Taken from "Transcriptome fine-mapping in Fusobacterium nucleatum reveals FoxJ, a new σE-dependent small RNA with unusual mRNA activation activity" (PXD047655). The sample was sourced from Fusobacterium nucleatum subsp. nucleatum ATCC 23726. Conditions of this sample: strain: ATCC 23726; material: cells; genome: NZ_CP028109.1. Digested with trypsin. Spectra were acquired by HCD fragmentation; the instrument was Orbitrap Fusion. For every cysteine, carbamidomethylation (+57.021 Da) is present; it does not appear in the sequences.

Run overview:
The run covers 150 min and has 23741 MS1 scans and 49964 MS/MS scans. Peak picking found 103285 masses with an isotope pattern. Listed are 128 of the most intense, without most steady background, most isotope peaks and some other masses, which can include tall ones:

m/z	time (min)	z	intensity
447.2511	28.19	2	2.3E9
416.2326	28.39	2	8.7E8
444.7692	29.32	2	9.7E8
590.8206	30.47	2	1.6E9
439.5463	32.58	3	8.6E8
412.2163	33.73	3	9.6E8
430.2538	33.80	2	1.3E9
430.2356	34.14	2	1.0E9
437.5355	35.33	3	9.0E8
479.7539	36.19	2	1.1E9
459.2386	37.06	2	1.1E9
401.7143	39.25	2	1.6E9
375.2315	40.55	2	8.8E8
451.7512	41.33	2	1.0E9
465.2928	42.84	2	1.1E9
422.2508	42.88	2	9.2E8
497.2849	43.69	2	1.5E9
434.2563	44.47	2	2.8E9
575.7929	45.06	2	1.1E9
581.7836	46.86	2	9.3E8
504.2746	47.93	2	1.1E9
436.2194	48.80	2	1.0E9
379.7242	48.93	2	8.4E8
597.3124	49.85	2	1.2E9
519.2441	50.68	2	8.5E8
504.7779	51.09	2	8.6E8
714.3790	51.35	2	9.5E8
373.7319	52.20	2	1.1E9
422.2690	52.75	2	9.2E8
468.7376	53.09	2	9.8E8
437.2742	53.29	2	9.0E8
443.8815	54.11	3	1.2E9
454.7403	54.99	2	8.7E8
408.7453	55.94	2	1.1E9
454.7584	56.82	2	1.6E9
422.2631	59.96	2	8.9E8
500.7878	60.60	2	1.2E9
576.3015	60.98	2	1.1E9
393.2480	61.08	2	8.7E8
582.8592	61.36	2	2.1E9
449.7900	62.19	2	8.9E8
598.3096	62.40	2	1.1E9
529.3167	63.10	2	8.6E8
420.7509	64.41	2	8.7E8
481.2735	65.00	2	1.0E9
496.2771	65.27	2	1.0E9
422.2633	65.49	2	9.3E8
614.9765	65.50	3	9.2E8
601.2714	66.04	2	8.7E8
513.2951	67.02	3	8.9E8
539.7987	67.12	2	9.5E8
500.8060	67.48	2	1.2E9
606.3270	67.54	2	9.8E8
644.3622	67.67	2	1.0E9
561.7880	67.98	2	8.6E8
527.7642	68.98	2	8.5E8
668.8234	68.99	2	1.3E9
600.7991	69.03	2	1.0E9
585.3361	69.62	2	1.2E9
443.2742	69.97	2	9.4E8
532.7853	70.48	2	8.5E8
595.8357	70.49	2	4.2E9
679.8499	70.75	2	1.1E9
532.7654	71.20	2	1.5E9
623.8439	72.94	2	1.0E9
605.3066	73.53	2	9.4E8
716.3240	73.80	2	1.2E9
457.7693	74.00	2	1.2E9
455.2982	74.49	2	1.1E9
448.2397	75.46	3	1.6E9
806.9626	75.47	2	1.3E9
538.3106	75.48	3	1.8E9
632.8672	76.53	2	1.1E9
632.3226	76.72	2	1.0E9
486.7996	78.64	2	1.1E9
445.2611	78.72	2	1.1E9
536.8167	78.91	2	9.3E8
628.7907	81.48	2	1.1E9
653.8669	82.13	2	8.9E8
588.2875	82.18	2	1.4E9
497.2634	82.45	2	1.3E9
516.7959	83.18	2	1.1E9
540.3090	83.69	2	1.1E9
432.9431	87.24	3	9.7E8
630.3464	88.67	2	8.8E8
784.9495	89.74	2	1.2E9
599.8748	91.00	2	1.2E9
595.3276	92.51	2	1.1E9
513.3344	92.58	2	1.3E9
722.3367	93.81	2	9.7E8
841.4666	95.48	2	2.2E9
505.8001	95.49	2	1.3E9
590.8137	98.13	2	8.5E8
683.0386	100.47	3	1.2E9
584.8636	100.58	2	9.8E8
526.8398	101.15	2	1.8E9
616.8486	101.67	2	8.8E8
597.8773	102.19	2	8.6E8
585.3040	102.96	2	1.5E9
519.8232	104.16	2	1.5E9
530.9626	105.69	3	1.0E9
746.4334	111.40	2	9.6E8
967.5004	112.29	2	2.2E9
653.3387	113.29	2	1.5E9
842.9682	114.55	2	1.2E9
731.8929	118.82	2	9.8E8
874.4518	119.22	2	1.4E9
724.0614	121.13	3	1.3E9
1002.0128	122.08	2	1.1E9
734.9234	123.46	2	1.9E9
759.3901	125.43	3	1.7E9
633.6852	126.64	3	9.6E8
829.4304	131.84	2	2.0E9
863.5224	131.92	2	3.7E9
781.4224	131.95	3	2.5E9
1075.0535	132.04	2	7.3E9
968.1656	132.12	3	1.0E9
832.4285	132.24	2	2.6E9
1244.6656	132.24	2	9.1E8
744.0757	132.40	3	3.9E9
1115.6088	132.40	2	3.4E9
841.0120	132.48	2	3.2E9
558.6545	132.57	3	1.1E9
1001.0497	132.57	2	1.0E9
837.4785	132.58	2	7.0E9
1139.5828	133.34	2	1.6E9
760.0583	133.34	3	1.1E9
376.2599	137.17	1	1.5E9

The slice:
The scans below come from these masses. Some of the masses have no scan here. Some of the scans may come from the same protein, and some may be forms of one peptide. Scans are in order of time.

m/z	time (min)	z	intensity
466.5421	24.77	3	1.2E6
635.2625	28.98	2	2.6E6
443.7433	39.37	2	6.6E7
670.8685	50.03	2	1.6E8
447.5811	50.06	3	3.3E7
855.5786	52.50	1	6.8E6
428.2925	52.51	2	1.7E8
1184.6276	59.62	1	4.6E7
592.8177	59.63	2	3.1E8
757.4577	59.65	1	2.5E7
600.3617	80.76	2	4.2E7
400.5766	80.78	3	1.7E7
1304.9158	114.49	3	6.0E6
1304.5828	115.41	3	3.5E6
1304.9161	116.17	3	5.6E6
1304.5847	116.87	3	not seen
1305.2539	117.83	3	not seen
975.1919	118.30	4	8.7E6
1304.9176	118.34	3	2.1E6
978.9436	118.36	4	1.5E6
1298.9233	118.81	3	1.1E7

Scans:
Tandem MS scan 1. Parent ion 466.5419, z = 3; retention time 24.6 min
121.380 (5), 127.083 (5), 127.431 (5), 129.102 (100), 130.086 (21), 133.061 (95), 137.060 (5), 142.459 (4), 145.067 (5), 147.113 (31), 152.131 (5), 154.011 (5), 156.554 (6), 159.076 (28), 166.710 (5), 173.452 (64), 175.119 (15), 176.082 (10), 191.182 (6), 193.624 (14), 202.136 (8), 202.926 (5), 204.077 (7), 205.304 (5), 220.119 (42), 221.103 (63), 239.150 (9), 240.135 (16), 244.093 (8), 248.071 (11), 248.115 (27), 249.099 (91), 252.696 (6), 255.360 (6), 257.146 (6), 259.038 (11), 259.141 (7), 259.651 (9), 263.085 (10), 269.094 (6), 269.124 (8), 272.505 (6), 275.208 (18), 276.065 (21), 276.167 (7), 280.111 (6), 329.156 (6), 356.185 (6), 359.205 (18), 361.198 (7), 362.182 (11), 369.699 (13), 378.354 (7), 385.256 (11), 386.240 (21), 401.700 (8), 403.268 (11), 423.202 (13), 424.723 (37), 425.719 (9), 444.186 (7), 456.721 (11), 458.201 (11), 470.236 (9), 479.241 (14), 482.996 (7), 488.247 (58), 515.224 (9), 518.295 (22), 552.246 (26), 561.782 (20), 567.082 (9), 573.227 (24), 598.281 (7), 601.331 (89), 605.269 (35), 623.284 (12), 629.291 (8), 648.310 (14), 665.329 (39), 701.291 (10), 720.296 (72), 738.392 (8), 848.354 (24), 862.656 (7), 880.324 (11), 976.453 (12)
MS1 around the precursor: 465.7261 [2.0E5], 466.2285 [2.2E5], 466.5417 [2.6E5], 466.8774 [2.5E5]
Identified fragments:
| m/z | ion |
|---|---|
| 147.113 | y1 +K |
| 275.208 | y2 +K |
| 403.268 | y3 +Q |
| 202.136 | y3++ |
| 518.295 | y4 +N[Deamidated] |
| 259.651 | y4++ |
| 488.247 | y8++ |
| 561.782 | y9++ +F |
| 276.065 | b2 +DC |
| 880.324 | b7 |
| 129.102 | y1-H2O |
| 130.086 | y1-NH3 |
| 385.256 | y3-H2O |
| 386.240 | y3-NH3 |
| 193.624 | y3-NH3++ |
| 479.241 | y8-H2O++ |
| 248.071 | a2 |
Interpretation: DCFERGDN[Deamidated]QKK (prob. 0.99)
From: Beta-eliminating lyase (tnaA, D5RF17)

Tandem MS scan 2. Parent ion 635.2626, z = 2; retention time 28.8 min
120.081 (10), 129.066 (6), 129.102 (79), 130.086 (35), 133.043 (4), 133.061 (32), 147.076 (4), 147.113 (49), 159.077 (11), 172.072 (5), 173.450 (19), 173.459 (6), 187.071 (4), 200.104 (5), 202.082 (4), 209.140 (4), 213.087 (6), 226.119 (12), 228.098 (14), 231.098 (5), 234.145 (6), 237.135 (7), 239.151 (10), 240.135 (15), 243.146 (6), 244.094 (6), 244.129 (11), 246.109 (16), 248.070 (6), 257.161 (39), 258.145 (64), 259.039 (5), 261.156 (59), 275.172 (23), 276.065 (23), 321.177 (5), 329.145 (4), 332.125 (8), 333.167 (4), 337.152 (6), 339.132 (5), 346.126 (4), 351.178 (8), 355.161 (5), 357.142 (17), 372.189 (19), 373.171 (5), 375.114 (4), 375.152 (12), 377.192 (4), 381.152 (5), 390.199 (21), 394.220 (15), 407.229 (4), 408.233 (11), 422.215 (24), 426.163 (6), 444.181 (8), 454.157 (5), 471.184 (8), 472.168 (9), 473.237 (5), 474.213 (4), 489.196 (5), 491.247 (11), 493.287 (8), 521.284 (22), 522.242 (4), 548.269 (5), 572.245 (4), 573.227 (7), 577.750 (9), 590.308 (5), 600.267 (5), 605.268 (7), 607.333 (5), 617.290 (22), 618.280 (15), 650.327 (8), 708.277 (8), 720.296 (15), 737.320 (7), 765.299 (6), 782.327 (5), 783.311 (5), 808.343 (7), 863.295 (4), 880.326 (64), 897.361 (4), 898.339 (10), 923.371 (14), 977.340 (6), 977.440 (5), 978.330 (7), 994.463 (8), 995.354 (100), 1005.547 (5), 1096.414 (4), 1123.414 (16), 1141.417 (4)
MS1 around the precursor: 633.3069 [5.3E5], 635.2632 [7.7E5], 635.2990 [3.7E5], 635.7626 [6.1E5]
Against scan 1, the neutral mass is about 128.09 Da lighter. Shared peaks include that scan's b2, b7 and y1. Shifted by that mass: that scan's y3 to 275.172 (y2 here), y4 to 390.199 (y3 here).
Identified fragments:
| m/z | ion |
|---|---|
| 147.113 | y1 +K |
| 275.172 | y2 +Q |
| 390.199 | y3 +N[Deamidated] |
| 994.463 | y8 |
| 577.750 | y9++ +C |
| 276.065 | b2 +DC |
| 708.277 | b5 +FER |
| 765.299 | b6 +G |
| 880.326 | b7 +D |
| 995.354 | b8 +N[Deamidated] |
| 1123.414 | b9 +Q |
| 129.102 | y1-H2O |
| 130.086 | y1-NH3 |
| 257.161 | y2-H2O |
| 258.145 | y2-NH3 |
| 372.189 | y3-H2O |
| 373.171 | y3-NH3 |
| 977.440 | y8-NH3 |
| 346.126 | b5-NH3++ |
| 863.295 | b7-NH3 |
| 977.340 | b8-H2O |
| 978.330 | b8-NH3 |
| 248.070 | a2 |
| 444.181 | int RGDN[Deamidated] |
| 120.081 | immonium F |
| 133.043 | immonium C(cam) |
Interpretation: DCFERGDN[Deamidated]QK (prob. 0.98)
From: Beta-eliminating lyase (tnaA, D5RF17)

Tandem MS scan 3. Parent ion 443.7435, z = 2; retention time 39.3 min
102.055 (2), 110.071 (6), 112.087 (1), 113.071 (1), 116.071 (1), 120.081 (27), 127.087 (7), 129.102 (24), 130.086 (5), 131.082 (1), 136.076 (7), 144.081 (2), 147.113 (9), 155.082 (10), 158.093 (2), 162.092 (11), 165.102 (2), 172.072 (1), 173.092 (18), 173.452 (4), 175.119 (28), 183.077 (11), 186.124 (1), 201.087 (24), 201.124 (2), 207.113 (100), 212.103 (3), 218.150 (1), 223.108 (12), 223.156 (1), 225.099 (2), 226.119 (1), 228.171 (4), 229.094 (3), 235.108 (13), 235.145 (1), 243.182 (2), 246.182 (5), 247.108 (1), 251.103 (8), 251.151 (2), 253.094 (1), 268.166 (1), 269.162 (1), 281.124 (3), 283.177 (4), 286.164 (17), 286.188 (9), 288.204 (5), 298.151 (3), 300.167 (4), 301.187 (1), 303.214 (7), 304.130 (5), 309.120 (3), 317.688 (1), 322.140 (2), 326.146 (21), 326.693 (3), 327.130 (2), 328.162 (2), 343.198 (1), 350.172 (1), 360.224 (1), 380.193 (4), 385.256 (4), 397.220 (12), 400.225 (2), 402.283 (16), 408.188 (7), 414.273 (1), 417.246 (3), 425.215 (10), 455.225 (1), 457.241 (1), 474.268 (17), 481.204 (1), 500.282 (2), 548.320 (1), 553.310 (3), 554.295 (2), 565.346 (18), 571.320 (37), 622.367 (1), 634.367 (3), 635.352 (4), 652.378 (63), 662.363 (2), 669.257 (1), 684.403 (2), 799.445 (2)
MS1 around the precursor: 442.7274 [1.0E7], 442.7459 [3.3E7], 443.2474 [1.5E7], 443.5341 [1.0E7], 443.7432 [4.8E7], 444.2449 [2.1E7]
Identified fragments:
| m/z | ion |
|---|---|
| 175.119 | y1 +R |
| 303.214 | y2 +K |
| 402.283 | y3 +V |
| 565.346 | y4 +Y |
| 283.177 | y4++ |
| 652.378 | y5 +S |
| 326.693 | y5++ |
| 799.445 | y6 +F |
| 400.225 | y6++ |
| 235.108 | b2 +SF |
| 322.140 | b3 +S |
| 158.093 | y1-NH3 |
| 286.188 | y2-NH3 |
| 385.256 | y3-NH3 |
| 548.320 | y4-NH3 |
| 634.367 | y5-H2O |
| 635.352 | y5-NH3 |
| 317.688 | y5-H2O++ |
| 304.130 | b3-H2O |
| 207.113 | a2 |
| 223.108 | int SY-CO |
| 228.171 | int VK |
| 251.103 | int SY |
| 350.172 | int SYV |
| 112.087 | immonium R-NH3 |
| 120.081 | immonium F |
| 136.076 | immonium Y |
Interpretation: SFSYVKR (prob. 0.99)
From: Beta-eliminating lyase (tnaA, D5RF17)
Likely also present: EAIPGGNVK [z=2] - y1 147.113, b2 201.087, y2 246.182, y3 360.224, y4 417.246, y5 474.268, y6 571.320, y7 684.403

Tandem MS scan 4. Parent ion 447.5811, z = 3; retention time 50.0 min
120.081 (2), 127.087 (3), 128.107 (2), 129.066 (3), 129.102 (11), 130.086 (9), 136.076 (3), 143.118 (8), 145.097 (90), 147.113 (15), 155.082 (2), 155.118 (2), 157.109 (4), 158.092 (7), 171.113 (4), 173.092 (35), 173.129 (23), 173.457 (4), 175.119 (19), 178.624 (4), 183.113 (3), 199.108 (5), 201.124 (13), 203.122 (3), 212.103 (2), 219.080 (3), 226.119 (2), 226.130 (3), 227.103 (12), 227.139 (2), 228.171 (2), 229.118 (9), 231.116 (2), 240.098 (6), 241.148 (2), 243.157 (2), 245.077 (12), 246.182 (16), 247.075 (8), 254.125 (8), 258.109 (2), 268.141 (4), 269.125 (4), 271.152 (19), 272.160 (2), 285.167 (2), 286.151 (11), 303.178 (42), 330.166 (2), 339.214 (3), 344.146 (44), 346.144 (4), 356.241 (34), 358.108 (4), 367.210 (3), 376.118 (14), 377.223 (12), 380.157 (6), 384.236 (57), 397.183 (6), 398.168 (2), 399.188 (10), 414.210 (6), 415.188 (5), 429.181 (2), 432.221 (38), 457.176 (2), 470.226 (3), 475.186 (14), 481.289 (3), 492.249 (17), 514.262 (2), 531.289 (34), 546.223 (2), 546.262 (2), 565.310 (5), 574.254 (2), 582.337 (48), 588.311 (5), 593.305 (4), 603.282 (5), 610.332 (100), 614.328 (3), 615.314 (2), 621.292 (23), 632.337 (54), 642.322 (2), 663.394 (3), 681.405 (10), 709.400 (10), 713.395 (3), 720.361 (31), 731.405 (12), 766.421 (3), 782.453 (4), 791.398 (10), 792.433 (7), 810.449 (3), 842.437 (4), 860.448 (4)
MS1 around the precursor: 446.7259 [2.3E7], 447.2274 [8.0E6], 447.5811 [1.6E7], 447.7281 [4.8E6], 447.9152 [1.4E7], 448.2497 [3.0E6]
Identified fragments:
| m/z | ion |
|---|---|
| 175.119 | y1 +R |
| 303.178 | y2 +Q |
| 432.221 | y3 +E |
| 531.289 | y4 +V |
| 632.337 | y5 +T |
| 731.405 | y6 +V |
| 860.448 | y7 +E |
| 271.152 | b2 +RN |
| 384.236 | b3 +I |
| 481.289 | b4 +P |
| 241.148 | b4++ |
| 610.332 | b5 +E |
| 709.400 | b6 +V |
| 810.449 | b7 +T |
| 157.109 | y1-H2O |
| 158.092 | y1-NH3 |
| 285.167 | y2-H2O |
| 286.151 | y2-NH3 |
| 414.210 | y3-H2O |
| 514.262 | y4-NH3 |
| 614.328 | y5-H2O |
| 615.314 | y5-NH3 |
| 713.395 | y6-H2O |
| 842.437 | y7-H2O |
| 254.125 | b2-NH3 |
| 367.210 | b3-NH3 |
| 593.305 | b5-NH3 |
| 792.433 | b7-H2O |
| 243.157 | a2 |
| 356.241 | a3 |
| 582.337 | a5 |
| 681.405 | a6 |
| 782.453 | a7 |
| 173.129 | int VT-CO |
| 183.113 | int VT-H2O |
| 199.108 | int PE-CO |
| 201.124 | int VT |
| 227.103 | int PE |
| 229.118 | int EV |
| 240.098 | int EQ-H2O |
| 258.109 | int EQ |
| 330.166 | int EVT |
Interpretation: RNIPEVTVEQR (prob. 0.99)
From: Beta-eliminating lyase (tnaA, D5RF17)
Likely also present: TAVEDMVK [z=2] - y1 147.113, b2 173.092, y2 246.182, b3 272.160, y3 377.223, y4 492.249, y5 621.292, y6 720.361, y7 791.398

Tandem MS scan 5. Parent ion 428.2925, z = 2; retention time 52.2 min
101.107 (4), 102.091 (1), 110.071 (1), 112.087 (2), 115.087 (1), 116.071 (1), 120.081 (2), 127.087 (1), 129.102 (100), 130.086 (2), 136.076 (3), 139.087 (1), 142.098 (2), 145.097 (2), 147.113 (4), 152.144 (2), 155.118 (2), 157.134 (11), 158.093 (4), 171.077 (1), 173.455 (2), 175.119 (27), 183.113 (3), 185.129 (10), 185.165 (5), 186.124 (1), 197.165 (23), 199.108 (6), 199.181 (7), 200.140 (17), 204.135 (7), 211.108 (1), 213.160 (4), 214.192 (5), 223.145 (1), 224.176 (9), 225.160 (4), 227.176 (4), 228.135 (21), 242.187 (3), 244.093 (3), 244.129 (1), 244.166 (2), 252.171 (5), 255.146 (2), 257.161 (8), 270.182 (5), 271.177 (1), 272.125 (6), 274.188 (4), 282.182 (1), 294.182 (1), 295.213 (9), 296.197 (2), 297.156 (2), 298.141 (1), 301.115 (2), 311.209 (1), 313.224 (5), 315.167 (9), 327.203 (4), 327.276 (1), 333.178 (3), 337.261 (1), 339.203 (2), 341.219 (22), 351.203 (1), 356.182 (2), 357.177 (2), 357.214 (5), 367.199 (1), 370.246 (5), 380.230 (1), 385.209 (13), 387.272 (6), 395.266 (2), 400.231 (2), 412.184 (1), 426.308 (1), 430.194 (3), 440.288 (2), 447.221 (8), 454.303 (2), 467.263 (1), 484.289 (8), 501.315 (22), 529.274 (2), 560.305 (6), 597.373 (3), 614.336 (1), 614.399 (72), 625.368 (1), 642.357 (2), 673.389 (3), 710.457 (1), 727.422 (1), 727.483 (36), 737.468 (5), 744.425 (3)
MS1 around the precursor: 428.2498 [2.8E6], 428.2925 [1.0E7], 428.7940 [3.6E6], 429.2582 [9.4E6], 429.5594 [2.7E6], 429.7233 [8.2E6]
Identified fragments:
| m/z | ion |
|---|---|
| 175.119 | y1 +R |
| 274.188 | y2 +V |
| 387.272 | y3 +L |
| 501.315 | y4 +N |
| 614.399 | y5 +I |
| 727.483 | y6 +I |
| 242.187 | b2 +KI |
| 158.093 | y1-NH3 |
| 257.161 | y2-NH3 |
| 370.246 | y3-NH3 |
| 484.289 | y4-NH3 |
| 597.373 | y5-NH3 |
| 710.457 | y6-NH3 |
| 224.176 | b2-H2O |
| 225.160 | b2-NH3 |
| 337.261 | b3-H2O |
| 101.107 | a1 |
| 214.192 | a2 |
| 327.276 | a3 |
| 327.203 | int NLV |
| 341.219 | int IIN |
| 440.288 | int INLV |
| 454.303 | int IINL |
| 112.087 | immonium R-NH3 |
Interpretation: KIINLVR (prob. 0.99)
From: Beta-eliminating lyase (tnaA, D5RF17)
Likely also present: IAIINEGK [z=2] - y1 147.113, b2 185.129, y2 204.135, y3 333.178, y4 447.221, y5 560.305, y6 673.389, y7 744.425

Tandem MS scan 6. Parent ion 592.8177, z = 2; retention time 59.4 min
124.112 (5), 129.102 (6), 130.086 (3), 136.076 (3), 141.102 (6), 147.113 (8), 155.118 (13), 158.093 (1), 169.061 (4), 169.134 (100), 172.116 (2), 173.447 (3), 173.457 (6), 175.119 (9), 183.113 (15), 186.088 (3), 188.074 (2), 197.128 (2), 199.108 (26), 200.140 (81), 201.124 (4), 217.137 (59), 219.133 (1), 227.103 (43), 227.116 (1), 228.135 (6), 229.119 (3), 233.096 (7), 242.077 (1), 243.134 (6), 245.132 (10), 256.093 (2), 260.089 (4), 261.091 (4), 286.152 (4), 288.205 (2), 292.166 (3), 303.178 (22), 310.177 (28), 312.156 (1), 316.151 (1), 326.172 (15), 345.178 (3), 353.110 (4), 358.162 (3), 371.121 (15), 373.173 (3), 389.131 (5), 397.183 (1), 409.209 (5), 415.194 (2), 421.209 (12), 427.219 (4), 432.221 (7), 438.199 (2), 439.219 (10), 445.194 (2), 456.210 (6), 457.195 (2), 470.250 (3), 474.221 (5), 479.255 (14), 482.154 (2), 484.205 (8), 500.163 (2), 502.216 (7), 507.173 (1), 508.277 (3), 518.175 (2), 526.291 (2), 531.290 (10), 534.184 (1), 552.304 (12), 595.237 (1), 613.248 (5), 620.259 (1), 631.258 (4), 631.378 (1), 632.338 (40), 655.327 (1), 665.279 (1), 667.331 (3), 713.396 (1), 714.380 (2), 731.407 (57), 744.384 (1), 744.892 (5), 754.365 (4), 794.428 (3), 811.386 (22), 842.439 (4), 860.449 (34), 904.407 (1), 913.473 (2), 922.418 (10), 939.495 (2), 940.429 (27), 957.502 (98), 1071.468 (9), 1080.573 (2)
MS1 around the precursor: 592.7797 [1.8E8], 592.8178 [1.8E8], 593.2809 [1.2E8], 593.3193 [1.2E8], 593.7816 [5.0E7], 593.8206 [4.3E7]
Against scan 4, the neutral mass is about 156.10 Da lighter. Shared peaks include scan 4's y1, y2, y3, y4, y5, y6 and y7. Moved by the same mass: scan 4's b3 to 228.135 (b2 here).
Identified fragments:
| m/z | ion |
|---|---|
| 175.119 | y1 +R |
| 303.178 | y2 +Q |
| 432.221 | y3 +E |
| 531.290 | y4 +V |
| 632.338 | y5 +T |
| 731.407 | y6 +V |
| 860.449 | y7 +E |
| 957.502 | y8 +P |
| 479.255 | y8++ |
| 228.135 | b2 +NI |
| 158.093 | y1-NH3 |
| 286.152 | y2-NH3 |
| 415.194 | y3-NH3 |
| 713.396 | y6-H2O |
| 714.380 | y6-NH3 |
| 842.439 | y7-H2O |
| 939.495 | y8-H2O |
| 470.250 | y8-H2O++ |
| 200.140 | a2 |
| 326.172 | int PEV |
| 427.219 | int PEVT |
| 526.291 | int PEVTV |
| 655.327 | int PEVTVE |
Interpretation: NIPEVTVEQR (prob. 0.99)
From: Beta-eliminating lyase (tnaA, D5RF17)
Likely also present: LMEGSDLEYK [z=2] - y1 147.113, b2 245.132, y2 310.177, y3 439.219, y4 552.304, y5 667.331, y6 754.365, y7 811.386, y8 940.429, y9 1071.468

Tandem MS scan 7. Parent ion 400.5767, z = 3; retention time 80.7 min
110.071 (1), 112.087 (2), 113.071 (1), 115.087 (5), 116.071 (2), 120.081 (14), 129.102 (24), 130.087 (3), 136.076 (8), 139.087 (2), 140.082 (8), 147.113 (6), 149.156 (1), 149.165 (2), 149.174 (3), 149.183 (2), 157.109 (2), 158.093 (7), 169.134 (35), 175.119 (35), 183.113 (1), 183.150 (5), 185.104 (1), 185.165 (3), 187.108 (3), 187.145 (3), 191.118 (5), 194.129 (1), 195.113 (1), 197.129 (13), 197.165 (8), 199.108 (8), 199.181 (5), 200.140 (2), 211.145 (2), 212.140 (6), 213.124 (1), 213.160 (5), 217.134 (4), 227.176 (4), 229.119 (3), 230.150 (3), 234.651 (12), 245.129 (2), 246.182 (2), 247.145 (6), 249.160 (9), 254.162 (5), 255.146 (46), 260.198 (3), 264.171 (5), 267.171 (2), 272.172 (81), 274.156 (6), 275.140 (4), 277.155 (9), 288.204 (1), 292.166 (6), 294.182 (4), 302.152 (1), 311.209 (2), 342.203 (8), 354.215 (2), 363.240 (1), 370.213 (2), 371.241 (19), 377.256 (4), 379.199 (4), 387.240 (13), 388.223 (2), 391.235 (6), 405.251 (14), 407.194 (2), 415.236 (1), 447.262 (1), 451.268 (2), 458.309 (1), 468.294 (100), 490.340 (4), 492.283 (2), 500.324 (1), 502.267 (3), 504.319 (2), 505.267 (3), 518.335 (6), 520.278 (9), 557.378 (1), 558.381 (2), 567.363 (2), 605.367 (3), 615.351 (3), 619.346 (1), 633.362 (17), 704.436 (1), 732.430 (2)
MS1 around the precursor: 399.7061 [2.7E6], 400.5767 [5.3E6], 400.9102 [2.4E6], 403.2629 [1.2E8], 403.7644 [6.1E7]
Identified fragments:
| m/z | ion |
|---|---|
| 175.119 | y1 +R |
| 272.172 | y2 +P |
| 371.241 | y3 +V |
| 468.294 | y4 +P |
| 234.651 | y4++ |
| 567.363 | y5 +V |
| 292.166 | b2 +KY |
| 405.251 | b3 +L |
| 518.335 | b4 +L |
| 633.362 | b5 +D |
| 732.430 | b6 +V |
| 157.109 | y1-H2O |
| 158.093 | y1-NH3 |
| 254.162 | y2-H2O |
| 255.146 | y2-NH3 |
| 354.215 | y3-NH3 |
| 451.268 | y4-NH3 |
| 274.156 | b2-H2O |
| 275.140 | b2-NH3 |
| 387.240 | b3-H2O |
| 388.223 | b3-NH3 |
| 500.324 | b4-H2O |
| 615.351 | b5-H2O |
| 264.171 | a2 |
| 377.256 | a3 |
| 490.340 | a4 |
| 605.367 | a5 |
| 704.436 | a6 |
| 169.134 | int VP-CO |
| 197.129 | int VP |
| 199.181 | int LL-CO |
| 227.176 | int LL |
| 229.119 | int LD |
| 249.160 | int YL-CO |
| 277.155 | int YL |
| 294.182 | int PVP |
| 342.203 | int LLD |
| 505.267 | int YLLD |
| 112.087 | immonium R-NH3 |
| 136.076 | immonium Y |
Interpretation: KYLLDVPVPR (prob. 0.99)
From: Beta-eliminating lyase (tnaA, D5RF17)

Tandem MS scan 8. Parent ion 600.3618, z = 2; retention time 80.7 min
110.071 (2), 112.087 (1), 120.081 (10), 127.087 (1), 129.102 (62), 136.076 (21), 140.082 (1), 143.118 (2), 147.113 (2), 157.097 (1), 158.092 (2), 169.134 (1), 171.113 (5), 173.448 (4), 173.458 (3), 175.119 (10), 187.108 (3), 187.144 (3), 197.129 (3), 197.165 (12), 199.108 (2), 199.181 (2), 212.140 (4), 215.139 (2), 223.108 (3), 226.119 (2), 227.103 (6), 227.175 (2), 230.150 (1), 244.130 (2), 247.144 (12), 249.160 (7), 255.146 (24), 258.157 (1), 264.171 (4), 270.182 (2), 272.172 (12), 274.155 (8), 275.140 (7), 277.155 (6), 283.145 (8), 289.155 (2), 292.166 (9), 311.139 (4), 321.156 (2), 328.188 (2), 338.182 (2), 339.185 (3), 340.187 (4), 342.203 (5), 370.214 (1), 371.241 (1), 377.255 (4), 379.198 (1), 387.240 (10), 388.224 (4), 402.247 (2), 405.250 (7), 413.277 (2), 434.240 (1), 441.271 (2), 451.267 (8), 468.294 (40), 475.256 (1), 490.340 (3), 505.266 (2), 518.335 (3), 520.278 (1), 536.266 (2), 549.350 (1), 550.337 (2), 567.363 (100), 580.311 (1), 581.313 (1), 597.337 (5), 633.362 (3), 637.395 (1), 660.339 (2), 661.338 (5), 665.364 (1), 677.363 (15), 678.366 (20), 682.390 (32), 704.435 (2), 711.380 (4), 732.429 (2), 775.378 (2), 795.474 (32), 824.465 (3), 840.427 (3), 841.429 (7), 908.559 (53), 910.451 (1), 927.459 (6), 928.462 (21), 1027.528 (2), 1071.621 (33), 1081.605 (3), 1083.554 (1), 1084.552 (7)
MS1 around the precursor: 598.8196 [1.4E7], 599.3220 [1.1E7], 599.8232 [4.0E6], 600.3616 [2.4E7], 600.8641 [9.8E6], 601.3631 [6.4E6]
The same neutral mass as scan 7, at another charge and at about the same time. Recurring here: that scan's b4, b5, b6, y1, y2, y3, y4 and y5.
Identified fragments:
| m/z | ion |
|---|---|
| 175.119 | y1 +R |
| 272.172 | y2 +P |
| 371.241 | y3 +V |
| 468.294 | y4 +P |
| 567.363 | y5 +V |
| 682.390 | y6 +D |
| 795.474 | y7 +L |
| 908.559 | y8 +L |
| 1071.621 | y9 +Y |
| 292.166 | b2 +KY |
| 405.250 | b3 +L |
| 518.335 | b4 +L |
| 633.362 | b5 +D |
| 732.429 | b6 +V |
| 158.092 | y1-NH3 |
| 255.146 | y2-NH3 |
| 451.267 | y4-NH3 |
| 550.337 | y5-NH3 |
| 665.364 | y6-NH3 |
| 274.155 | b2-H2O |
| 275.140 | b2-NH3 |
| 387.240 | b3-H2O |
| 388.224 | b3-NH3 |
| 264.171 | a2 |
| 377.255 | a3 |
| 490.340 | a4 |
| 704.435 | a6 |
| 169.134 | int VP-CO |
| 197.129 | int VP |
| 199.181 | int LL-CO |
| 227.175 | int LL |
| 249.160 | int YL-CO |
| 277.155 | int YL |
| 328.188 | int LDV |
| 342.203 | int LLD |
| 441.271 | int LLDV |
| 505.266 | int YLLD |
| 112.087 | immonium R-NH3 |
| 136.076 | immonium Y |
Interpretation: KYLLDVPVPR (prob. 0.99)
From: Beta-eliminating lyase (tnaA, D5RF17)
Likely also present: LGVSYPELYR [z=2] - b2 171.113, b3 270.182, y2 338.182, b5 520.278, y4 580.311, y5 677.363, y6 840.427, y7 927.459, y9 1083.554

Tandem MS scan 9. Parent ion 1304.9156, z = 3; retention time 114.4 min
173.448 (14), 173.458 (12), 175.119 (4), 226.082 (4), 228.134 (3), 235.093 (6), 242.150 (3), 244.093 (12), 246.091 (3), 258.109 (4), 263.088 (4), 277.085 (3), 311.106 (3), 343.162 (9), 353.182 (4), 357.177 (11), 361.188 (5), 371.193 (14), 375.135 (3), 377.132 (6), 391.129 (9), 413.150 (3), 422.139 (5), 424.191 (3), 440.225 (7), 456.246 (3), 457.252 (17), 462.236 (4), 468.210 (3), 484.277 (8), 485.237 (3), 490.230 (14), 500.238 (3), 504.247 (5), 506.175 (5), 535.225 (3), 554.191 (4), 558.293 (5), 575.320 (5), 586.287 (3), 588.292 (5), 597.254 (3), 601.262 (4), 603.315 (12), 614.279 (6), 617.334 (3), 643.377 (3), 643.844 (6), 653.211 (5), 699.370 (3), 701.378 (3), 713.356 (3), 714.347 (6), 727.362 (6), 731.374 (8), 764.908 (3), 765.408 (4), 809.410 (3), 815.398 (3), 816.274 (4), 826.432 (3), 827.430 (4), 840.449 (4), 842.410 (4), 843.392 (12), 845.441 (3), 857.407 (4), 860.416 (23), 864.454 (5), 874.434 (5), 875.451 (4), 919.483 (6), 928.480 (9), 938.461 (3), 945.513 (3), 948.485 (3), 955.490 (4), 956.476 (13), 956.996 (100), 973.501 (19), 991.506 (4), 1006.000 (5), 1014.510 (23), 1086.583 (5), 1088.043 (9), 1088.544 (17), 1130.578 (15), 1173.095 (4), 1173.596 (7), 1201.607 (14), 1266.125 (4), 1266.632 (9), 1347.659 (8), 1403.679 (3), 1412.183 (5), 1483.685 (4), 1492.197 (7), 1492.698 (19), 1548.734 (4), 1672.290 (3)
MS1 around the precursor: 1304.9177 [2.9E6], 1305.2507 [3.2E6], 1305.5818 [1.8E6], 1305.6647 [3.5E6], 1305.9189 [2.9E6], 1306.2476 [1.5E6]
Identified fragments:
| m/z | ion |
|---|---|
| 175.119 | y1 +R |
| 457.252 | y4 +PQG |
| 588.292 | y5 +M |
| 701.378 | y6 +L |
| 919.483 | y8 +AF |
| 1130.578 | y10 +PN |
| 643.844 | y11++ +R |
| 764.908 | y13++ +LE |
| 864.454 | y15++ +AQ |
| 928.480 | y17++ +GA |
| 956.996 | y18++ +G |
| 1014.510 | y19++ +N[Deamidated] |
| 1088.043 | y20++ +F |
| 1173.095 | y22++ +GL |
| 1201.607 | y23++ +G |
| 1266.125 | y24++ +E |
| 1347.659 | y25++ +Y |
| 1412.183 | y26++ +E |
| 1492.197 | y27++ +C |
| 1548.734 | y28++ +L |
| 263.088 | b2 +MM |
| 377.132 | b3 +N |
| 506.175 | b4 +E |
| 653.211 | b5 +M[Oxidation] |
| 816.274 | b6 +Y |
| 440.225 | y4-NH3 |
| 948.485 | y18-NH3++ |
| 1006.000 | y19-NH3++ |
| 1403.679 | y26-NH3++ |
| 1483.685 | y27-NH3++ |
| 235.093 | a2 |
| 226.082 | int NE-H2O |
| 228.134 | int GGL |
| 242.150 | int QL |
| 244.093 | int NE |
| 246.091 | int MN |
| 277.085 | int EM[Oxidation] |
| 311.106 | int M[Oxidation]Y |
| 353.182 | int QLE-H2O |
| 357.177 | int EGGL |
| 371.193 | int QLE |
| 375.135 | int MNE |
| 391.129 | int NEM[Oxidation] |
| 424.191 | int M[Oxidation]YL |
| 554.191 | int NEM[Oxidation]Y |
| 765.408 | y13++ 13C |
| 1088.544 | y20++ 13C |
| 1173.596 | y22++ 13C |
| 1266.632 | y24++ 13C |
| 1492.698 | y27++ 13C |
Interpretation: MMNEM[Oxidation]YLCEYEGGLFN[Deamidated]GGAAQLERPNAFLMPQGR selected as M+1 (prob. 0.90)
From: Beta-eliminating lyase (tnaA, D5RF17)

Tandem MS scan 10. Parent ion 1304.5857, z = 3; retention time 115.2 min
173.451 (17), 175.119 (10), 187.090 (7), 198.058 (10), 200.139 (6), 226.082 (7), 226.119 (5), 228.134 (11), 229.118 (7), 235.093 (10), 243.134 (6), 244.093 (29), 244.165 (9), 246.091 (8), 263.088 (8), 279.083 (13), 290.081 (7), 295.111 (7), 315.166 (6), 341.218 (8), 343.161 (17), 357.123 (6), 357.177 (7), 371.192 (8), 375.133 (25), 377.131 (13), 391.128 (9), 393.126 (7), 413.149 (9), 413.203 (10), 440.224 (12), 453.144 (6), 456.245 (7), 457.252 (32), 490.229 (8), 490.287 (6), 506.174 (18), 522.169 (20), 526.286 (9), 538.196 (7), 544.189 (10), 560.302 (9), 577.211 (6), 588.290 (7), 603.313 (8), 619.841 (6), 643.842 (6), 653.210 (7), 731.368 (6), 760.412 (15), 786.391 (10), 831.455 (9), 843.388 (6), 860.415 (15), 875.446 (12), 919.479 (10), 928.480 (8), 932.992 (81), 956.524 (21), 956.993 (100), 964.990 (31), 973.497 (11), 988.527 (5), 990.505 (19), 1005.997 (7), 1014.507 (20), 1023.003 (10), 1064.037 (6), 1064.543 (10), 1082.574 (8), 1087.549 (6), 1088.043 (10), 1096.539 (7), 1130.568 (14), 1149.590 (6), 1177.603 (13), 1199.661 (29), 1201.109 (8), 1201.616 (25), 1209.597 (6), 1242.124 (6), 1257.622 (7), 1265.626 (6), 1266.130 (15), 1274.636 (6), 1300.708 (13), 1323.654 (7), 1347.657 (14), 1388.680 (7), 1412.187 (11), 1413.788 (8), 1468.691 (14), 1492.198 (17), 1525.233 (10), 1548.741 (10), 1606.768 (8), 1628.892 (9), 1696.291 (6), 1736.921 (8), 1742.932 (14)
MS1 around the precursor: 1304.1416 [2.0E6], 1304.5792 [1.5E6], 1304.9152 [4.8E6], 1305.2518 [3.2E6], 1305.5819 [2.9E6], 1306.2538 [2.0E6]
Identified fragments:
| m/z | ion |
|---|---|
| 175.119 | y1 +R |
| 457.252 | y4 +PQG |
| 588.290 | y5 +M |
| 919.479 | y8 +AFL |
| 1130.568 | y10 +PN |
| 643.842 | y11++ +R |
| 928.480 | y17++ |
| 956.993 | y18++ +G |
| 1014.507 | y19++ +N[Deamidated] |
| 1088.043 | y20++ +F |
| 1201.616 | y23++ +GGL |
| 1266.130 | y24++ +E |
| 1347.657 | y25++ +Y |
| 1412.187 | y26++ +E |
| 1492.198 | y27++ +C |
| 1548.741 | y28++ +L |
| 279.083 | b2 +MM[Oxidation] |
| 393.126 | b3 +N |
| 522.169 | b4 +E |
| 653.210 | b5 +M |
| 440.224 | y4-NH3 |
| 1005.997 | y19-NH3++ |
| 1257.622 | y24-NH3++ |
| 226.082 | int EGG-H2O |
| 228.134 | int GGL |
| 244.093 | int EGG |
| 357.123 | int NEM-H2O |
| 357.177 | int EGGL |
| 371.192 | int QLE |
| 375.133 | int NEM |
| 391.128 | int M[Oxidation]NE |
| 453.144 | int CEY |
| 538.196 | int NEMY |
Interpretation: MM[Oxidation]NEMYLCEYEGGLFN[Deamidated]GGAAQLERPNAFLMPQGR (prob. 0.45) or M[Oxidation]MNEMYLCEYEGGLFN[Deamidated]GGAAQLERPNAFLMPQGR (prob. 0.30) or MMNEM[Oxidation]YLCEYEGGLFN[Deamidated]GGAAQLERPNAFLMPQGR (prob. 0.25)
From: Beta-eliminating lyase (tnaA, D5RF17)

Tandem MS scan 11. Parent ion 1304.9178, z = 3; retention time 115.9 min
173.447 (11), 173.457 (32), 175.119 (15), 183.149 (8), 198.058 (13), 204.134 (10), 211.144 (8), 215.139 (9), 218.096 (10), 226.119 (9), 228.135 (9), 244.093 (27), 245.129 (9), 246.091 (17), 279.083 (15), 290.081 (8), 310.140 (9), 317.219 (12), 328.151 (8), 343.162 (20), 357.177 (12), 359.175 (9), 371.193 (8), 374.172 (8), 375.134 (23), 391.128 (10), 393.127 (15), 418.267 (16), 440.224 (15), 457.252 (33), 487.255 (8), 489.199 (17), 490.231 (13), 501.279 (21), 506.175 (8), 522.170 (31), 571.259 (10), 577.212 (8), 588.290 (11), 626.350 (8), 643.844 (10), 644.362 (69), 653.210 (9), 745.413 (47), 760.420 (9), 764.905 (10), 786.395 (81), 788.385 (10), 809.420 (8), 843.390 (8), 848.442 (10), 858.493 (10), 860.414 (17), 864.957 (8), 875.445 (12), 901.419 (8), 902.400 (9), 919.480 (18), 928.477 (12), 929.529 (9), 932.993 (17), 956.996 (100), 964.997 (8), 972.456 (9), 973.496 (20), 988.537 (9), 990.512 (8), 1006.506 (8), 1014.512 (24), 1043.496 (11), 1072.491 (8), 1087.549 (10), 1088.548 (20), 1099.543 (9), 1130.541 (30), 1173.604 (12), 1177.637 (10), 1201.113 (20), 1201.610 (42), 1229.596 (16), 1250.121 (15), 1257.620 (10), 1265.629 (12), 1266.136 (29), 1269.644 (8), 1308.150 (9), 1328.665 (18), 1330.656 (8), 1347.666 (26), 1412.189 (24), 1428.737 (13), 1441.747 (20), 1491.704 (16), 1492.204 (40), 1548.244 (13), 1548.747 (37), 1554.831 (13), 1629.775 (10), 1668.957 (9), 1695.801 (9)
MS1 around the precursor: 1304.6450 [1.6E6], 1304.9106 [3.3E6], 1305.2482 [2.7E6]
Identified fragments:
| m/z | ion |
|---|---|
| 175.119 | y1 +R |
| 457.252 | y4 +PQG |
| 588.290 | y5 +M |
| 848.442 | y7 +FL |
| 919.480 | y8 +A |
| 643.844 | y11++ +RPN |
| 764.905 | y13++ +LE |
| 928.477 | y17++ |
| 956.996 | y18++ +G |
| 1014.512 | y19++ +N[Deamidated] |
| 1201.610 | y23++ |
| 1266.136 | y24++ +E |
| 1347.666 | y25++ +Y |
| 1412.189 | y26++ +E |
| 1492.204 | y27++ +C |
| 1548.747 | y28++ +L |
| 1695.801 | y30++ +MY |
| 279.083 | b2 +M[Oxidation]M |
| 393.127 | b3 +N |
| 522.170 | b4 +E |
| 653.210 | b5 +M |
| 440.224 | y4-NH3 |
| 571.259 | y5-NH3 |
| 1269.644 | y11-NH3 |
| 1257.620 | y24-NH3++ |
| 228.135 | int GGL |
| 244.093 | int EGG |
| 357.177 | int EGGL |
| 371.193 | int QLE |
| 375.134 | int MNE |
| 506.175 | int MNEM |
Interpretation: M[Oxidation]MNEMYLCEYEGGLFN[Deamidated]GGAAQLERPNAFLMPQGR selected as M+1 (prob. 0.90)
From: Beta-eliminating lyase (tnaA, D5RF17)

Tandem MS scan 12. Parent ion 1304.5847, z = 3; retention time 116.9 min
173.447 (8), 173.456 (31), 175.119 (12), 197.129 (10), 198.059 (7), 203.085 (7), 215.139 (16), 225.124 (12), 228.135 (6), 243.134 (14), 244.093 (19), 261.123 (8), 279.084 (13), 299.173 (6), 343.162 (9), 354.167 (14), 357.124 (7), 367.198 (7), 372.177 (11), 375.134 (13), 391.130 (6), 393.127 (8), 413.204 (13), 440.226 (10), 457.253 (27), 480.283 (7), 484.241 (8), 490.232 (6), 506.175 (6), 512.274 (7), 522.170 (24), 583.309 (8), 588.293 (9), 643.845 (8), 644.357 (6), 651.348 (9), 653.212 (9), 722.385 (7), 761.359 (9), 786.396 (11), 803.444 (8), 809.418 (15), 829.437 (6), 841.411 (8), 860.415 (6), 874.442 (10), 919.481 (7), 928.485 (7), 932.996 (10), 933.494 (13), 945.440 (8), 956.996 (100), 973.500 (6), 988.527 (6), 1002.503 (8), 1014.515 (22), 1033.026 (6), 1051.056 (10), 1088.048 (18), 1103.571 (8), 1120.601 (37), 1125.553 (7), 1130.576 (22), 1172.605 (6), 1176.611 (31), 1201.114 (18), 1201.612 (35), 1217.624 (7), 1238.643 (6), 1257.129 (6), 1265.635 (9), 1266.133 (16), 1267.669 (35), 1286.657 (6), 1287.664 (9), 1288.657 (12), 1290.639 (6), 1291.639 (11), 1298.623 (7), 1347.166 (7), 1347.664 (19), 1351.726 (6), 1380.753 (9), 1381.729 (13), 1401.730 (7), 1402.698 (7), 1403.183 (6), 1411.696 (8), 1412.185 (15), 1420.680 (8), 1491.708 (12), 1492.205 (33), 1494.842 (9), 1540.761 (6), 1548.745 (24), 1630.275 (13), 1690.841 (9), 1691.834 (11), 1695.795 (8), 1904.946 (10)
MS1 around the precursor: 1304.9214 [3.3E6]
Identified fragments:
| m/z | ion |
|---|---|
| 175.119 | y1 +R |
| 457.253 | y4 +PQG |
| 588.293 | y5 +M |
| 919.481 | y8 +AFL |
| 1130.576 | y10 +PN |
| 643.845 | y11++ +R |
| 928.485 | y17++ |
| 956.996 | y18++ +G |
| 1014.515 | y19++ +N[Deamidated] |
| 1088.048 | y20++ +F |
| 1201.612 | y23++ +GGL |
| 1266.133 | y24++ +E |
| 1347.664 | y25++ +Y |
| 1412.185 | y26++ +E |
| 1492.205 | y27++ +C |
| 1548.745 | y28++ +L |
| 1630.275 | y29++ +Y |
| 1695.795 | y30++ +M |
| 279.084 | b2 +MM[Oxidation] |
| 393.127 | b3 +N |
| 522.170 | b4 +E |
| 653.212 | b5 +M |
| 440.226 | y4-NH3 |
| 1257.129 | y24-H2O++ |
| 1403.183 | y26-H2O++ |
| 228.135 | int GGL |
| 244.093 | int EGG |
| 357.124 | int NEM-H2O |
| 375.134 | int NEM |
| 391.130 | int M[Oxidation]NE |
Interpretation: MM[Oxidation]NEMYLCEYEGGLFN[Deamidated]GGAAQLERPNAFLMPQGR (prob. 0.60) or M[Oxidation]MNEMYLCEYEGGLFN[Deamidated]GGAAQLERPNAFLMPQGR (prob. 0.35)
From: Beta-eliminating lyase (tnaA, D5RF17)

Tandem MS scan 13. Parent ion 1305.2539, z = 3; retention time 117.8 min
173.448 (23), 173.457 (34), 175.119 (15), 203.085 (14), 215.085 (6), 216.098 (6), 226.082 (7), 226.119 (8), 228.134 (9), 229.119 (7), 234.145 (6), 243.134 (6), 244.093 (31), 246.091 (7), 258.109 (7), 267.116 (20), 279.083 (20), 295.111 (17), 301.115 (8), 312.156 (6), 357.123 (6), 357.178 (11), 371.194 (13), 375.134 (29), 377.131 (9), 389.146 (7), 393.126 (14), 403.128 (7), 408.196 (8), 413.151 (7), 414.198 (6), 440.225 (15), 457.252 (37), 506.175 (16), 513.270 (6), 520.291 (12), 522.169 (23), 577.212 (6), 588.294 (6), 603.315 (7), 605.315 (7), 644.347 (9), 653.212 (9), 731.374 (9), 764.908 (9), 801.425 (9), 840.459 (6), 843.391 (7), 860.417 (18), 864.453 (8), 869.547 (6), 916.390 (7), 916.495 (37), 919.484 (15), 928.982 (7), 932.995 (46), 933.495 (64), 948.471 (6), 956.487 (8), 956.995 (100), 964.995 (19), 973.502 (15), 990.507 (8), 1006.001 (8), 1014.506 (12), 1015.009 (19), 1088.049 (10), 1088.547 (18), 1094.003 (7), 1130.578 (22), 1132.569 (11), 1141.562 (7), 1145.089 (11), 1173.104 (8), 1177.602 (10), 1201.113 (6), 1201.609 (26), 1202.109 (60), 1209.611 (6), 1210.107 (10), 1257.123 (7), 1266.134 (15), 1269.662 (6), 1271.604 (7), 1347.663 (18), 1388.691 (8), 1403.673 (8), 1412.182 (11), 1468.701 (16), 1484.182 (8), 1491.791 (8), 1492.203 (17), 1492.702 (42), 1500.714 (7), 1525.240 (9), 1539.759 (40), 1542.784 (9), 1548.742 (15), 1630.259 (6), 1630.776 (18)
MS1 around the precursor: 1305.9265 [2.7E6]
Identified fragments:
| m/z | ion |
|---|---|
| 175.119 | y1 +R |
| 457.252 | y4 +PQG |
| 588.294 | y5 +M |
| 919.484 | y8 +AFL |
| 1130.578 | y10 +PN |
| 764.908 | y13++ +LER |
| 864.453 | y15++ +AQ |
| 956.995 | y18++ +GGA |
| 1014.506 | y19++ +N[Deamidated] |
| 1088.049 | y20++ +F |
| 1173.104 | y22++ +GL |
| 1201.609 | y23++ +G |
| 1266.134 | y24++ +E |
| 1347.663 | y25++ +Y |
| 1412.182 | y26++ +E |
| 1492.203 | y27++ +C |
| 1548.742 | y28++ +L |
| 1630.259 | y29++ +Y |
| 279.083 | b2 +M[Oxidation]M |
| 393.126 | b3 +N |
| 522.169 | b4 +E |
| 653.212 | b5 +M |
| 440.225 | y4-NH3 |
| 1269.662 | y11-NH3 |
| 1006.001 | y19-NH3++ |
| 1257.123 | y24-H2O++ |
| 1403.673 | y26-NH3++ |
| 215.085 | b2-CH4SO |
| 226.082 | int EGG-H2O |
| 228.134 | int GGL |
| 244.093 | int EGG |
| 301.115 | int N[Deamidated]GGA |
| 357.123 | int MNE-H2O |
| 357.178 | int EGGL |
| 371.194 | int QLE |
| 375.134 | int MNE |
| 408.196 | int MYL |
| 506.175 | int MNEM |
| 1015.009 | y19++ 13C |
| 1088.547 | y20++ 13C |
| 1202.109 | y23++ 13C |
| 1492.702 | y27++ 13C |
Interpretation: M[Oxidation]MNEMYLCEYEGGLFN[Deamidated]GGAAQLERPNAFLMPQGR selected as M+2 (prob. 0.90)
From: Beta-eliminating lyase (tnaA, D5RF17)

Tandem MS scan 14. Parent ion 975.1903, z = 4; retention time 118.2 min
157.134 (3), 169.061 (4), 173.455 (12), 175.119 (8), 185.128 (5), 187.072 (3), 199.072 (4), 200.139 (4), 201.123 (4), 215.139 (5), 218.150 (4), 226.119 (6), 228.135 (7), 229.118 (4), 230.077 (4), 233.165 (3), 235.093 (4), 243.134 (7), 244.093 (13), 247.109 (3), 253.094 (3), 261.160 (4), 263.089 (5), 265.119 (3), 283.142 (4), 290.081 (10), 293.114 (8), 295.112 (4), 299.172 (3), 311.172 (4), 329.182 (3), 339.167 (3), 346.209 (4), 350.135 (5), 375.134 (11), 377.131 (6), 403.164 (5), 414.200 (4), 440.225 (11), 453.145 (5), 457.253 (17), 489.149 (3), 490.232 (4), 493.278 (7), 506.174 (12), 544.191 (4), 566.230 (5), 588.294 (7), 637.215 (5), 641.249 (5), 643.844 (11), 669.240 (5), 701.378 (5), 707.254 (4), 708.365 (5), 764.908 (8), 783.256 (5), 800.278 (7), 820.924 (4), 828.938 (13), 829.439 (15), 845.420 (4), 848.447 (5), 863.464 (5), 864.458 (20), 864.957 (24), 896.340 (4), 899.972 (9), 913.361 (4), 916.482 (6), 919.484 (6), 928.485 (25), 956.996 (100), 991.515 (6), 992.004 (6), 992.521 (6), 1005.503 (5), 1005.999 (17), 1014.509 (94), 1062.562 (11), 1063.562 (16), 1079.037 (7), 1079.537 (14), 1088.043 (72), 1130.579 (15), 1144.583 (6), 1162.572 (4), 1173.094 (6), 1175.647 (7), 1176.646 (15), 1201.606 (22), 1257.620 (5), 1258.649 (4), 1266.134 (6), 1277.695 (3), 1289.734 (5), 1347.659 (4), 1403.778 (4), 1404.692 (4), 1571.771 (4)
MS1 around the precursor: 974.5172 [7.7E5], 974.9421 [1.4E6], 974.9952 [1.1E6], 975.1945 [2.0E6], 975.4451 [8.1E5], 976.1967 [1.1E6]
Identified fragments:
| m/z | ion |
|---|---|
| 175.119 | y1 +R |
| 457.253 | y4 +PQG |
| 588.294 | y5 +M |
| 701.378 | y6 +L |
| 848.447 | y7 +F |
| 919.484 | y8 +A |
| 1130.579 | y10 +PN |
| 643.844 | y11++ +R |
| 708.365 | y12++ +E |
| 764.908 | y13++ +L |
| 828.938 | y14++ +Q |
| 864.458 | y15++ +A |
| 899.972 | y16++ +A |
| 928.485 | y17++ +G |
| 956.996 | y18++ +G |
| 1014.509 | y19++ +N[Deamidated] |
| 1088.043 | y20++ +F |
| 1144.583 | y21++ +L |
| 1173.094 | y22++ +G |
| 1201.606 | y23++ +G |
| 1266.134 | y24++ +E |
| 1347.659 | y25++ +Y |
| 263.089 | b2 +MM |
| 377.131 | b3 +N |
| 506.174 | b4 +E |
| 637.215 | b5 +M |
| 800.278 | b6 +Y |
| 913.361 | b7 +L |
| 440.225 | y4-NH3 |
| 1005.503 | y19-H2O++ |
| 1005.999 | y19-NH3++ |
| 1079.037 | y20-H2O++ |
| 1079.537 | y20-NH3++ |
| 1257.620 | y24-NH3++ |
| 489.149 | b4-NH3 |
| 783.256 | b6-NH3 |
| 896.340 | b7-NH3 |
| 235.093 | a2 |
| 169.061 | int EG-H2O |
| 187.072 | int EG |
| 215.139 | int LE-CO |
| 226.119 | int PQ |
| 228.135 | int GGL |
| 230.077 | int N[Deamidated]GG |
| 233.165 | int LF-CO |
| 243.134 | int LE |
| 244.093 | int NE |
| 261.160 | int LF |
| 265.119 | int EY-CO |
| 283.142 | int PNA |
| 290.081 | int CE |
| 293.114 | int EY |
| 295.112 | int MY |
| 350.135 | int YEG |
| 375.134 | int MNE |
| 403.164 | int LCE |
| 453.145 | int CEY |
| 566.230 | int YLCE |
| 829.439 | y14++ 13C |
| 864.957 | y15++ 13C |
Interpretation: MMNEMYLCEYEGGLFN[Deamidated]GGAAQLERPNAFLMPQGR selected as M+2 (prob. 0.90)
From: Beta-eliminating lyase (tnaA, D5RF17)

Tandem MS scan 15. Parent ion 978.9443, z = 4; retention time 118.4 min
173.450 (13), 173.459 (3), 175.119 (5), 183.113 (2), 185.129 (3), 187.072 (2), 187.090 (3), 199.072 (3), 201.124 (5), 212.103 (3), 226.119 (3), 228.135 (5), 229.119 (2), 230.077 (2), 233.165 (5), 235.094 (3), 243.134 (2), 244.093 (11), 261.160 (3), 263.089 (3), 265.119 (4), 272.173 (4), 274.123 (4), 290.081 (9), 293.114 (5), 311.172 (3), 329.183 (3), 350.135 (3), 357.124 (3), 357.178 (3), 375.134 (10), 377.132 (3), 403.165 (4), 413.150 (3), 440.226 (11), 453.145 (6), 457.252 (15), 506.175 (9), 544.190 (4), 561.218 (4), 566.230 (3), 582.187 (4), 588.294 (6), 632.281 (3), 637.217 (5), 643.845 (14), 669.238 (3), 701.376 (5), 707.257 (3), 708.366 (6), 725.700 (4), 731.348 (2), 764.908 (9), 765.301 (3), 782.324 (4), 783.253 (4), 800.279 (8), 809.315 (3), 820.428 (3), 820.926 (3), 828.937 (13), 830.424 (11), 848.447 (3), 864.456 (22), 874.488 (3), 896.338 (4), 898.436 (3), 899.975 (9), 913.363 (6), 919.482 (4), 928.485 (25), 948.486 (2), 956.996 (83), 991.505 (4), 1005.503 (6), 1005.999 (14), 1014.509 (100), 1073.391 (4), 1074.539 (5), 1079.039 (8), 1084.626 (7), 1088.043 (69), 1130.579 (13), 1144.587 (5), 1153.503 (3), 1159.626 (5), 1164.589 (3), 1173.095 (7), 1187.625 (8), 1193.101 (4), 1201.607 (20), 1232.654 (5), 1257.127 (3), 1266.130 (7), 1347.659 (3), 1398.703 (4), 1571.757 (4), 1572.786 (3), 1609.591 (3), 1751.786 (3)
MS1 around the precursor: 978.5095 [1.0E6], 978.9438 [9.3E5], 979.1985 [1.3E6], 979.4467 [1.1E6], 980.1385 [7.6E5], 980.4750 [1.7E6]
Identified fragments:
| m/z | ion |
|---|---|
| 175.119 | y1 +R |
| 457.252 | y4 +PQG |
| 588.294 | y5 +M |
| 701.376 | y6 +L |
| 848.447 | y7 +F |
| 919.482 | y8 +A |
| 1130.579 | y10 +PN |
| 643.845 | y11++ +R |
| 708.366 | y12++ +E |
| 764.908 | y13++ +L |
| 828.937 | y14++ +Q |
| 864.456 | y15++ +A |
| 899.975 | y16++ +A |
| 928.485 | y17++ +G |
| 956.996 | y18++ +G |
| 1014.509 | y19++ +N[Deamidated] |
| 1088.043 | y20++ +F |
| 725.700 | y20+++ |
| 1144.587 | y21++ +L |
| 1173.095 | y22++ +G |
| 1201.607 | y23++ +G |
| 1266.130 | y24++ +E |
| 1347.659 | y25++ +Y |
| 263.089 | b2 +MM |
| 377.132 | b3 +N |
| 506.175 | b4 +E |
| 440.226 | y4-NH3 |
| 1398.703 | y12-NH3 |
| 820.428 | y14-NH3++ |
| 948.486 | y18-NH3++ |
| 1005.503 | y19-H2O++ |
| 1005.999 | y19-NH3++ |
| 1079.039 | y20-H2O++ |
| 1164.589 | y22-NH3++ |
| 1193.101 | y23-NH3++ |
| 1257.127 | y24-H2O++ |
| 235.094 | a2 |
| 187.072 | int EG |
| 212.103 | int PN |
| 226.119 | int PQ |
| 228.135 | int GGL |
| 230.077 | int N[Deamidated]GG |
| 233.165 | int LF-CO |
| 243.134 | int LE |
| 244.093 | int NE |
| 261.160 | int LF |
| 265.119 | int EY-CO |
| 274.123 | int LC |
| 290.081 | int CE |
| 293.114 | int EY |
| 350.135 | int YEG |
| 357.124 | int MNE-H2O |
| 357.178 | int EGGL |
| 375.134 | int MNE |
| 403.165 | int LCE |
| 453.145 | int CEY |
| 566.230 | int YLCE |
| 582.187 | int CEYE |
| 820.926 | y14-NH3++ 13C |
Interpretation: MMNEM[Oxidation]YLCEYEGGLFN[Deamidated]GGAAQLERPNAFLMPQGR selected as M+1 (prob. 0.90)
From: Beta-eliminating lyase (tnaA, D5RF17)

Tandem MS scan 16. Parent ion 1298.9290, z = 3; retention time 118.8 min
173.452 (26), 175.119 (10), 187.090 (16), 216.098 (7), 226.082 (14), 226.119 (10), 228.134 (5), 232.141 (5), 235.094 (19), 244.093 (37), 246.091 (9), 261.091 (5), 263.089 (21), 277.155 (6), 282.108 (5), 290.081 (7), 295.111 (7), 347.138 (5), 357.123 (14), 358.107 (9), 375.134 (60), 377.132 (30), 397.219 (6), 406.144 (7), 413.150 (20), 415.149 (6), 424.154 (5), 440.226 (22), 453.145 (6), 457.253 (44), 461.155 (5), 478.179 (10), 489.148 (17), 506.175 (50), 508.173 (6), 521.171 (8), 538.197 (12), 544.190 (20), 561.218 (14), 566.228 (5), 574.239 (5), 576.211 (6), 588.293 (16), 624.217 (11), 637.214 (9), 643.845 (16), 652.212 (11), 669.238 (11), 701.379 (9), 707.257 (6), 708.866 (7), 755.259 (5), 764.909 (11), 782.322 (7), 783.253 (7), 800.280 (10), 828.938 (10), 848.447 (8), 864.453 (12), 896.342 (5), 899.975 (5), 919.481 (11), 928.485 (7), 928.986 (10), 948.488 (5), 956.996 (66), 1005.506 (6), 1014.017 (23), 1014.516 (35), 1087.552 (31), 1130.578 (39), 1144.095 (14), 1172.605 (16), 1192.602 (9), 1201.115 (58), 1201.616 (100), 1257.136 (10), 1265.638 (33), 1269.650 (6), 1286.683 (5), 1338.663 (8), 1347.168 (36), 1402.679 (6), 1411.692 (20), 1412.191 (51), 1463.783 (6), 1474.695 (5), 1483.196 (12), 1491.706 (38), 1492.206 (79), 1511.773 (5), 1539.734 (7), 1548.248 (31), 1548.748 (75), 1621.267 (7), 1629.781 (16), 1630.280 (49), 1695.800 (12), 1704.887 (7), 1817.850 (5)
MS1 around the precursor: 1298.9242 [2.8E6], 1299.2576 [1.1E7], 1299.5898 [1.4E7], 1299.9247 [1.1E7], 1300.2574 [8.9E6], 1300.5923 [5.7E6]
Identified fragments:
| m/z | ion |
|---|---|
| 175.119 | y1 +R |
| 232.141 | y2 +G |
| 457.253 | y4 +PQ |
| 588.293 | y5 +M |
| 701.379 | y6 +L |
| 848.447 | y7 +F |
| 919.481 | y8 +A |
| 1130.578 | y10 +PN |
| 1286.683 | y11 +R |
| 643.845 | y11++ |
| 764.909 | y13++ +LE |
| 828.938 | y14++ +Q |
| 864.453 | y15++ +A |
| 899.975 | y16++ +A |
| 928.485 | y17++ +G |
| 956.996 | y18++ +G |
| 1014.017 | y19++ +N |
| 1087.552 | y20++ +F |
| 1144.095 | y21++ +L |
| 1172.605 | y22++ +G |
| 1201.115 | y23++ +G |
| 1265.638 | y24++ +E |
| 1347.168 | y25++ +Y |
| 1411.692 | y26++ +E |
| 1491.706 | y27++ +C |
| 1548.248 | y28++ +L |
| 1629.781 | y29++ +Y |
| 263.089 | b2 +MM |
| 377.132 | b3 +N |
| 506.175 | b4 +E |
| 637.214 | b5 +M |
| 800.280 | b6 +Y |
| 440.226 | y4-NH3 |
| 1269.650 | y11-NH3 |
| 1511.773 | y13-NH3 |
| 948.488 | y18-NH3++ |
| 1005.506 | y19-NH3++ |
| 1192.602 | y23-NH3++ |
| 1338.663 | y25-NH3++ |
| 1402.679 | y26-H2O++ |
| 1483.196 | y27-NH3++ |
| 1539.734 | y28-NH3++ |
| 1621.267 | y29-NH3++ |
| 489.148 | b4-NH3 |
| 783.253 | b6-NH3 |
| 896.342 | b7-NH3 |
| 235.094 | a2 |
| 478.179 | a4 |
| 216.098 | int NE-CO |
| 226.082 | int NE-H2O |
| 226.119 | int PQ |
| 228.134 | int GGL |
| 244.093 | int NE |
| 246.091 | int MN |
| 261.091 | int EM |
| 277.155 | int YL |
| 290.081 | int CE |
| 295.111 | int MY |
| 357.123 | int MNE-H2O |
| 375.134 | int MNE |
| 406.144 | int EMY-H2O |
| 424.154 | int EMY |
| 453.145 | int CEY |
| 538.197 | int NEMY |
| 566.228 | int YLCE |
| 928.986 | y17++ 13C |
| 1014.516 | y19++ 13C |
| 1201.616 | y23++ 13C |
| 1412.191 | y26++ 13C |
| 1492.206 | y27++ 13C |
| 1548.748 | y28++ 13C |
| 1630.280 | y29++ 13C |
Interpretation: MMNEMYLCEYEGGLFNGGAAQLERPNAFLMPQGR (prob. 0.99)
From: Beta-eliminating lyase (tnaA, D5RF17)

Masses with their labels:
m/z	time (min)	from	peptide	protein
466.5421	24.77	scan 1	DCFERGDN[Deamidated]QKK	tnaA
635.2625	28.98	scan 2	DCFERGDN[Deamidated]QK	tnaA
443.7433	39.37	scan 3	SFSYVKR	tnaA
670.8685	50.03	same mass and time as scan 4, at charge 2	RNIPEVTVEQR	tnaA
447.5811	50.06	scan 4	RNIPEVTVEQR	tnaA
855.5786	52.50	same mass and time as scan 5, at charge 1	KIINLVR	tnaA
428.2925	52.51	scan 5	KIINLVR	tnaA
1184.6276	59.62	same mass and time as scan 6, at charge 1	NIPEVTVEQR	tnaA
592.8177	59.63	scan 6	NIPEVTVEQR	tnaA
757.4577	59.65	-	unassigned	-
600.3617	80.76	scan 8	KYLLDVPVPR	tnaA
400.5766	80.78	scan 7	KYLLDVPVPR	tnaA
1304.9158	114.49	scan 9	MMNEM[Oxidation]YLCEYEGGLFN[Deamidated]GGAAQLERPNAFLMPQGR selected as M+1	tnaA
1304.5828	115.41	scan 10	MM[Oxidation]NEMYLCEYEGGLFN[Deamidated]GGAAQLERPNAFLMPQGR (site uncertain)	tnaA
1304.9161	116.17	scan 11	M[Oxidation]MNEMYLCEYEGGLFN[Deamidated]GGAAQLERPNAFLMPQGR selected as M+1	tnaA
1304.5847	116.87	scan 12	MM[Oxidation]NEMYLCEYEGGLFN[Deamidated]GGAAQLERPNAFLMPQGR (site uncertain)	tnaA
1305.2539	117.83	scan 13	M[Oxidation]MNEMYLCEYEGGLFN[Deamidated]GGAAQLERPNAFLMPQGR selected as M+2	tnaA
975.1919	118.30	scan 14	MMNEMYLCEYEGGLFN[Deamidated]GGAAQLERPNAFLMPQGR selected as M+2	tnaA
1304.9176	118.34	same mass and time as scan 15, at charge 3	MMNEM[Oxidation]YLCEYEGGLFN[Deamidated]GGAAQLERPNAFLMPQGR selected as M+1	tnaA
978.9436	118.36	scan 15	MMNEM[Oxidation]YLCEYEGGLFN[Deamidated]GGAAQLERPNAFLMPQGR selected as M+1	tnaA
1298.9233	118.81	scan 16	MMNEMYLCEYEGGLFNGGAAQLERPNAFLMPQGR	tnaA

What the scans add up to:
- Scans 1, 2, 3, 4, 5, 6, 7, 8, 9, 10, 11, 12, 13, 14, 15 and 16: 8 peptides of Beta-eliminating lyase (tnaA, D5RF17). These scans cover residues 3-29, 91-107 and 116-149 of its 545 residues.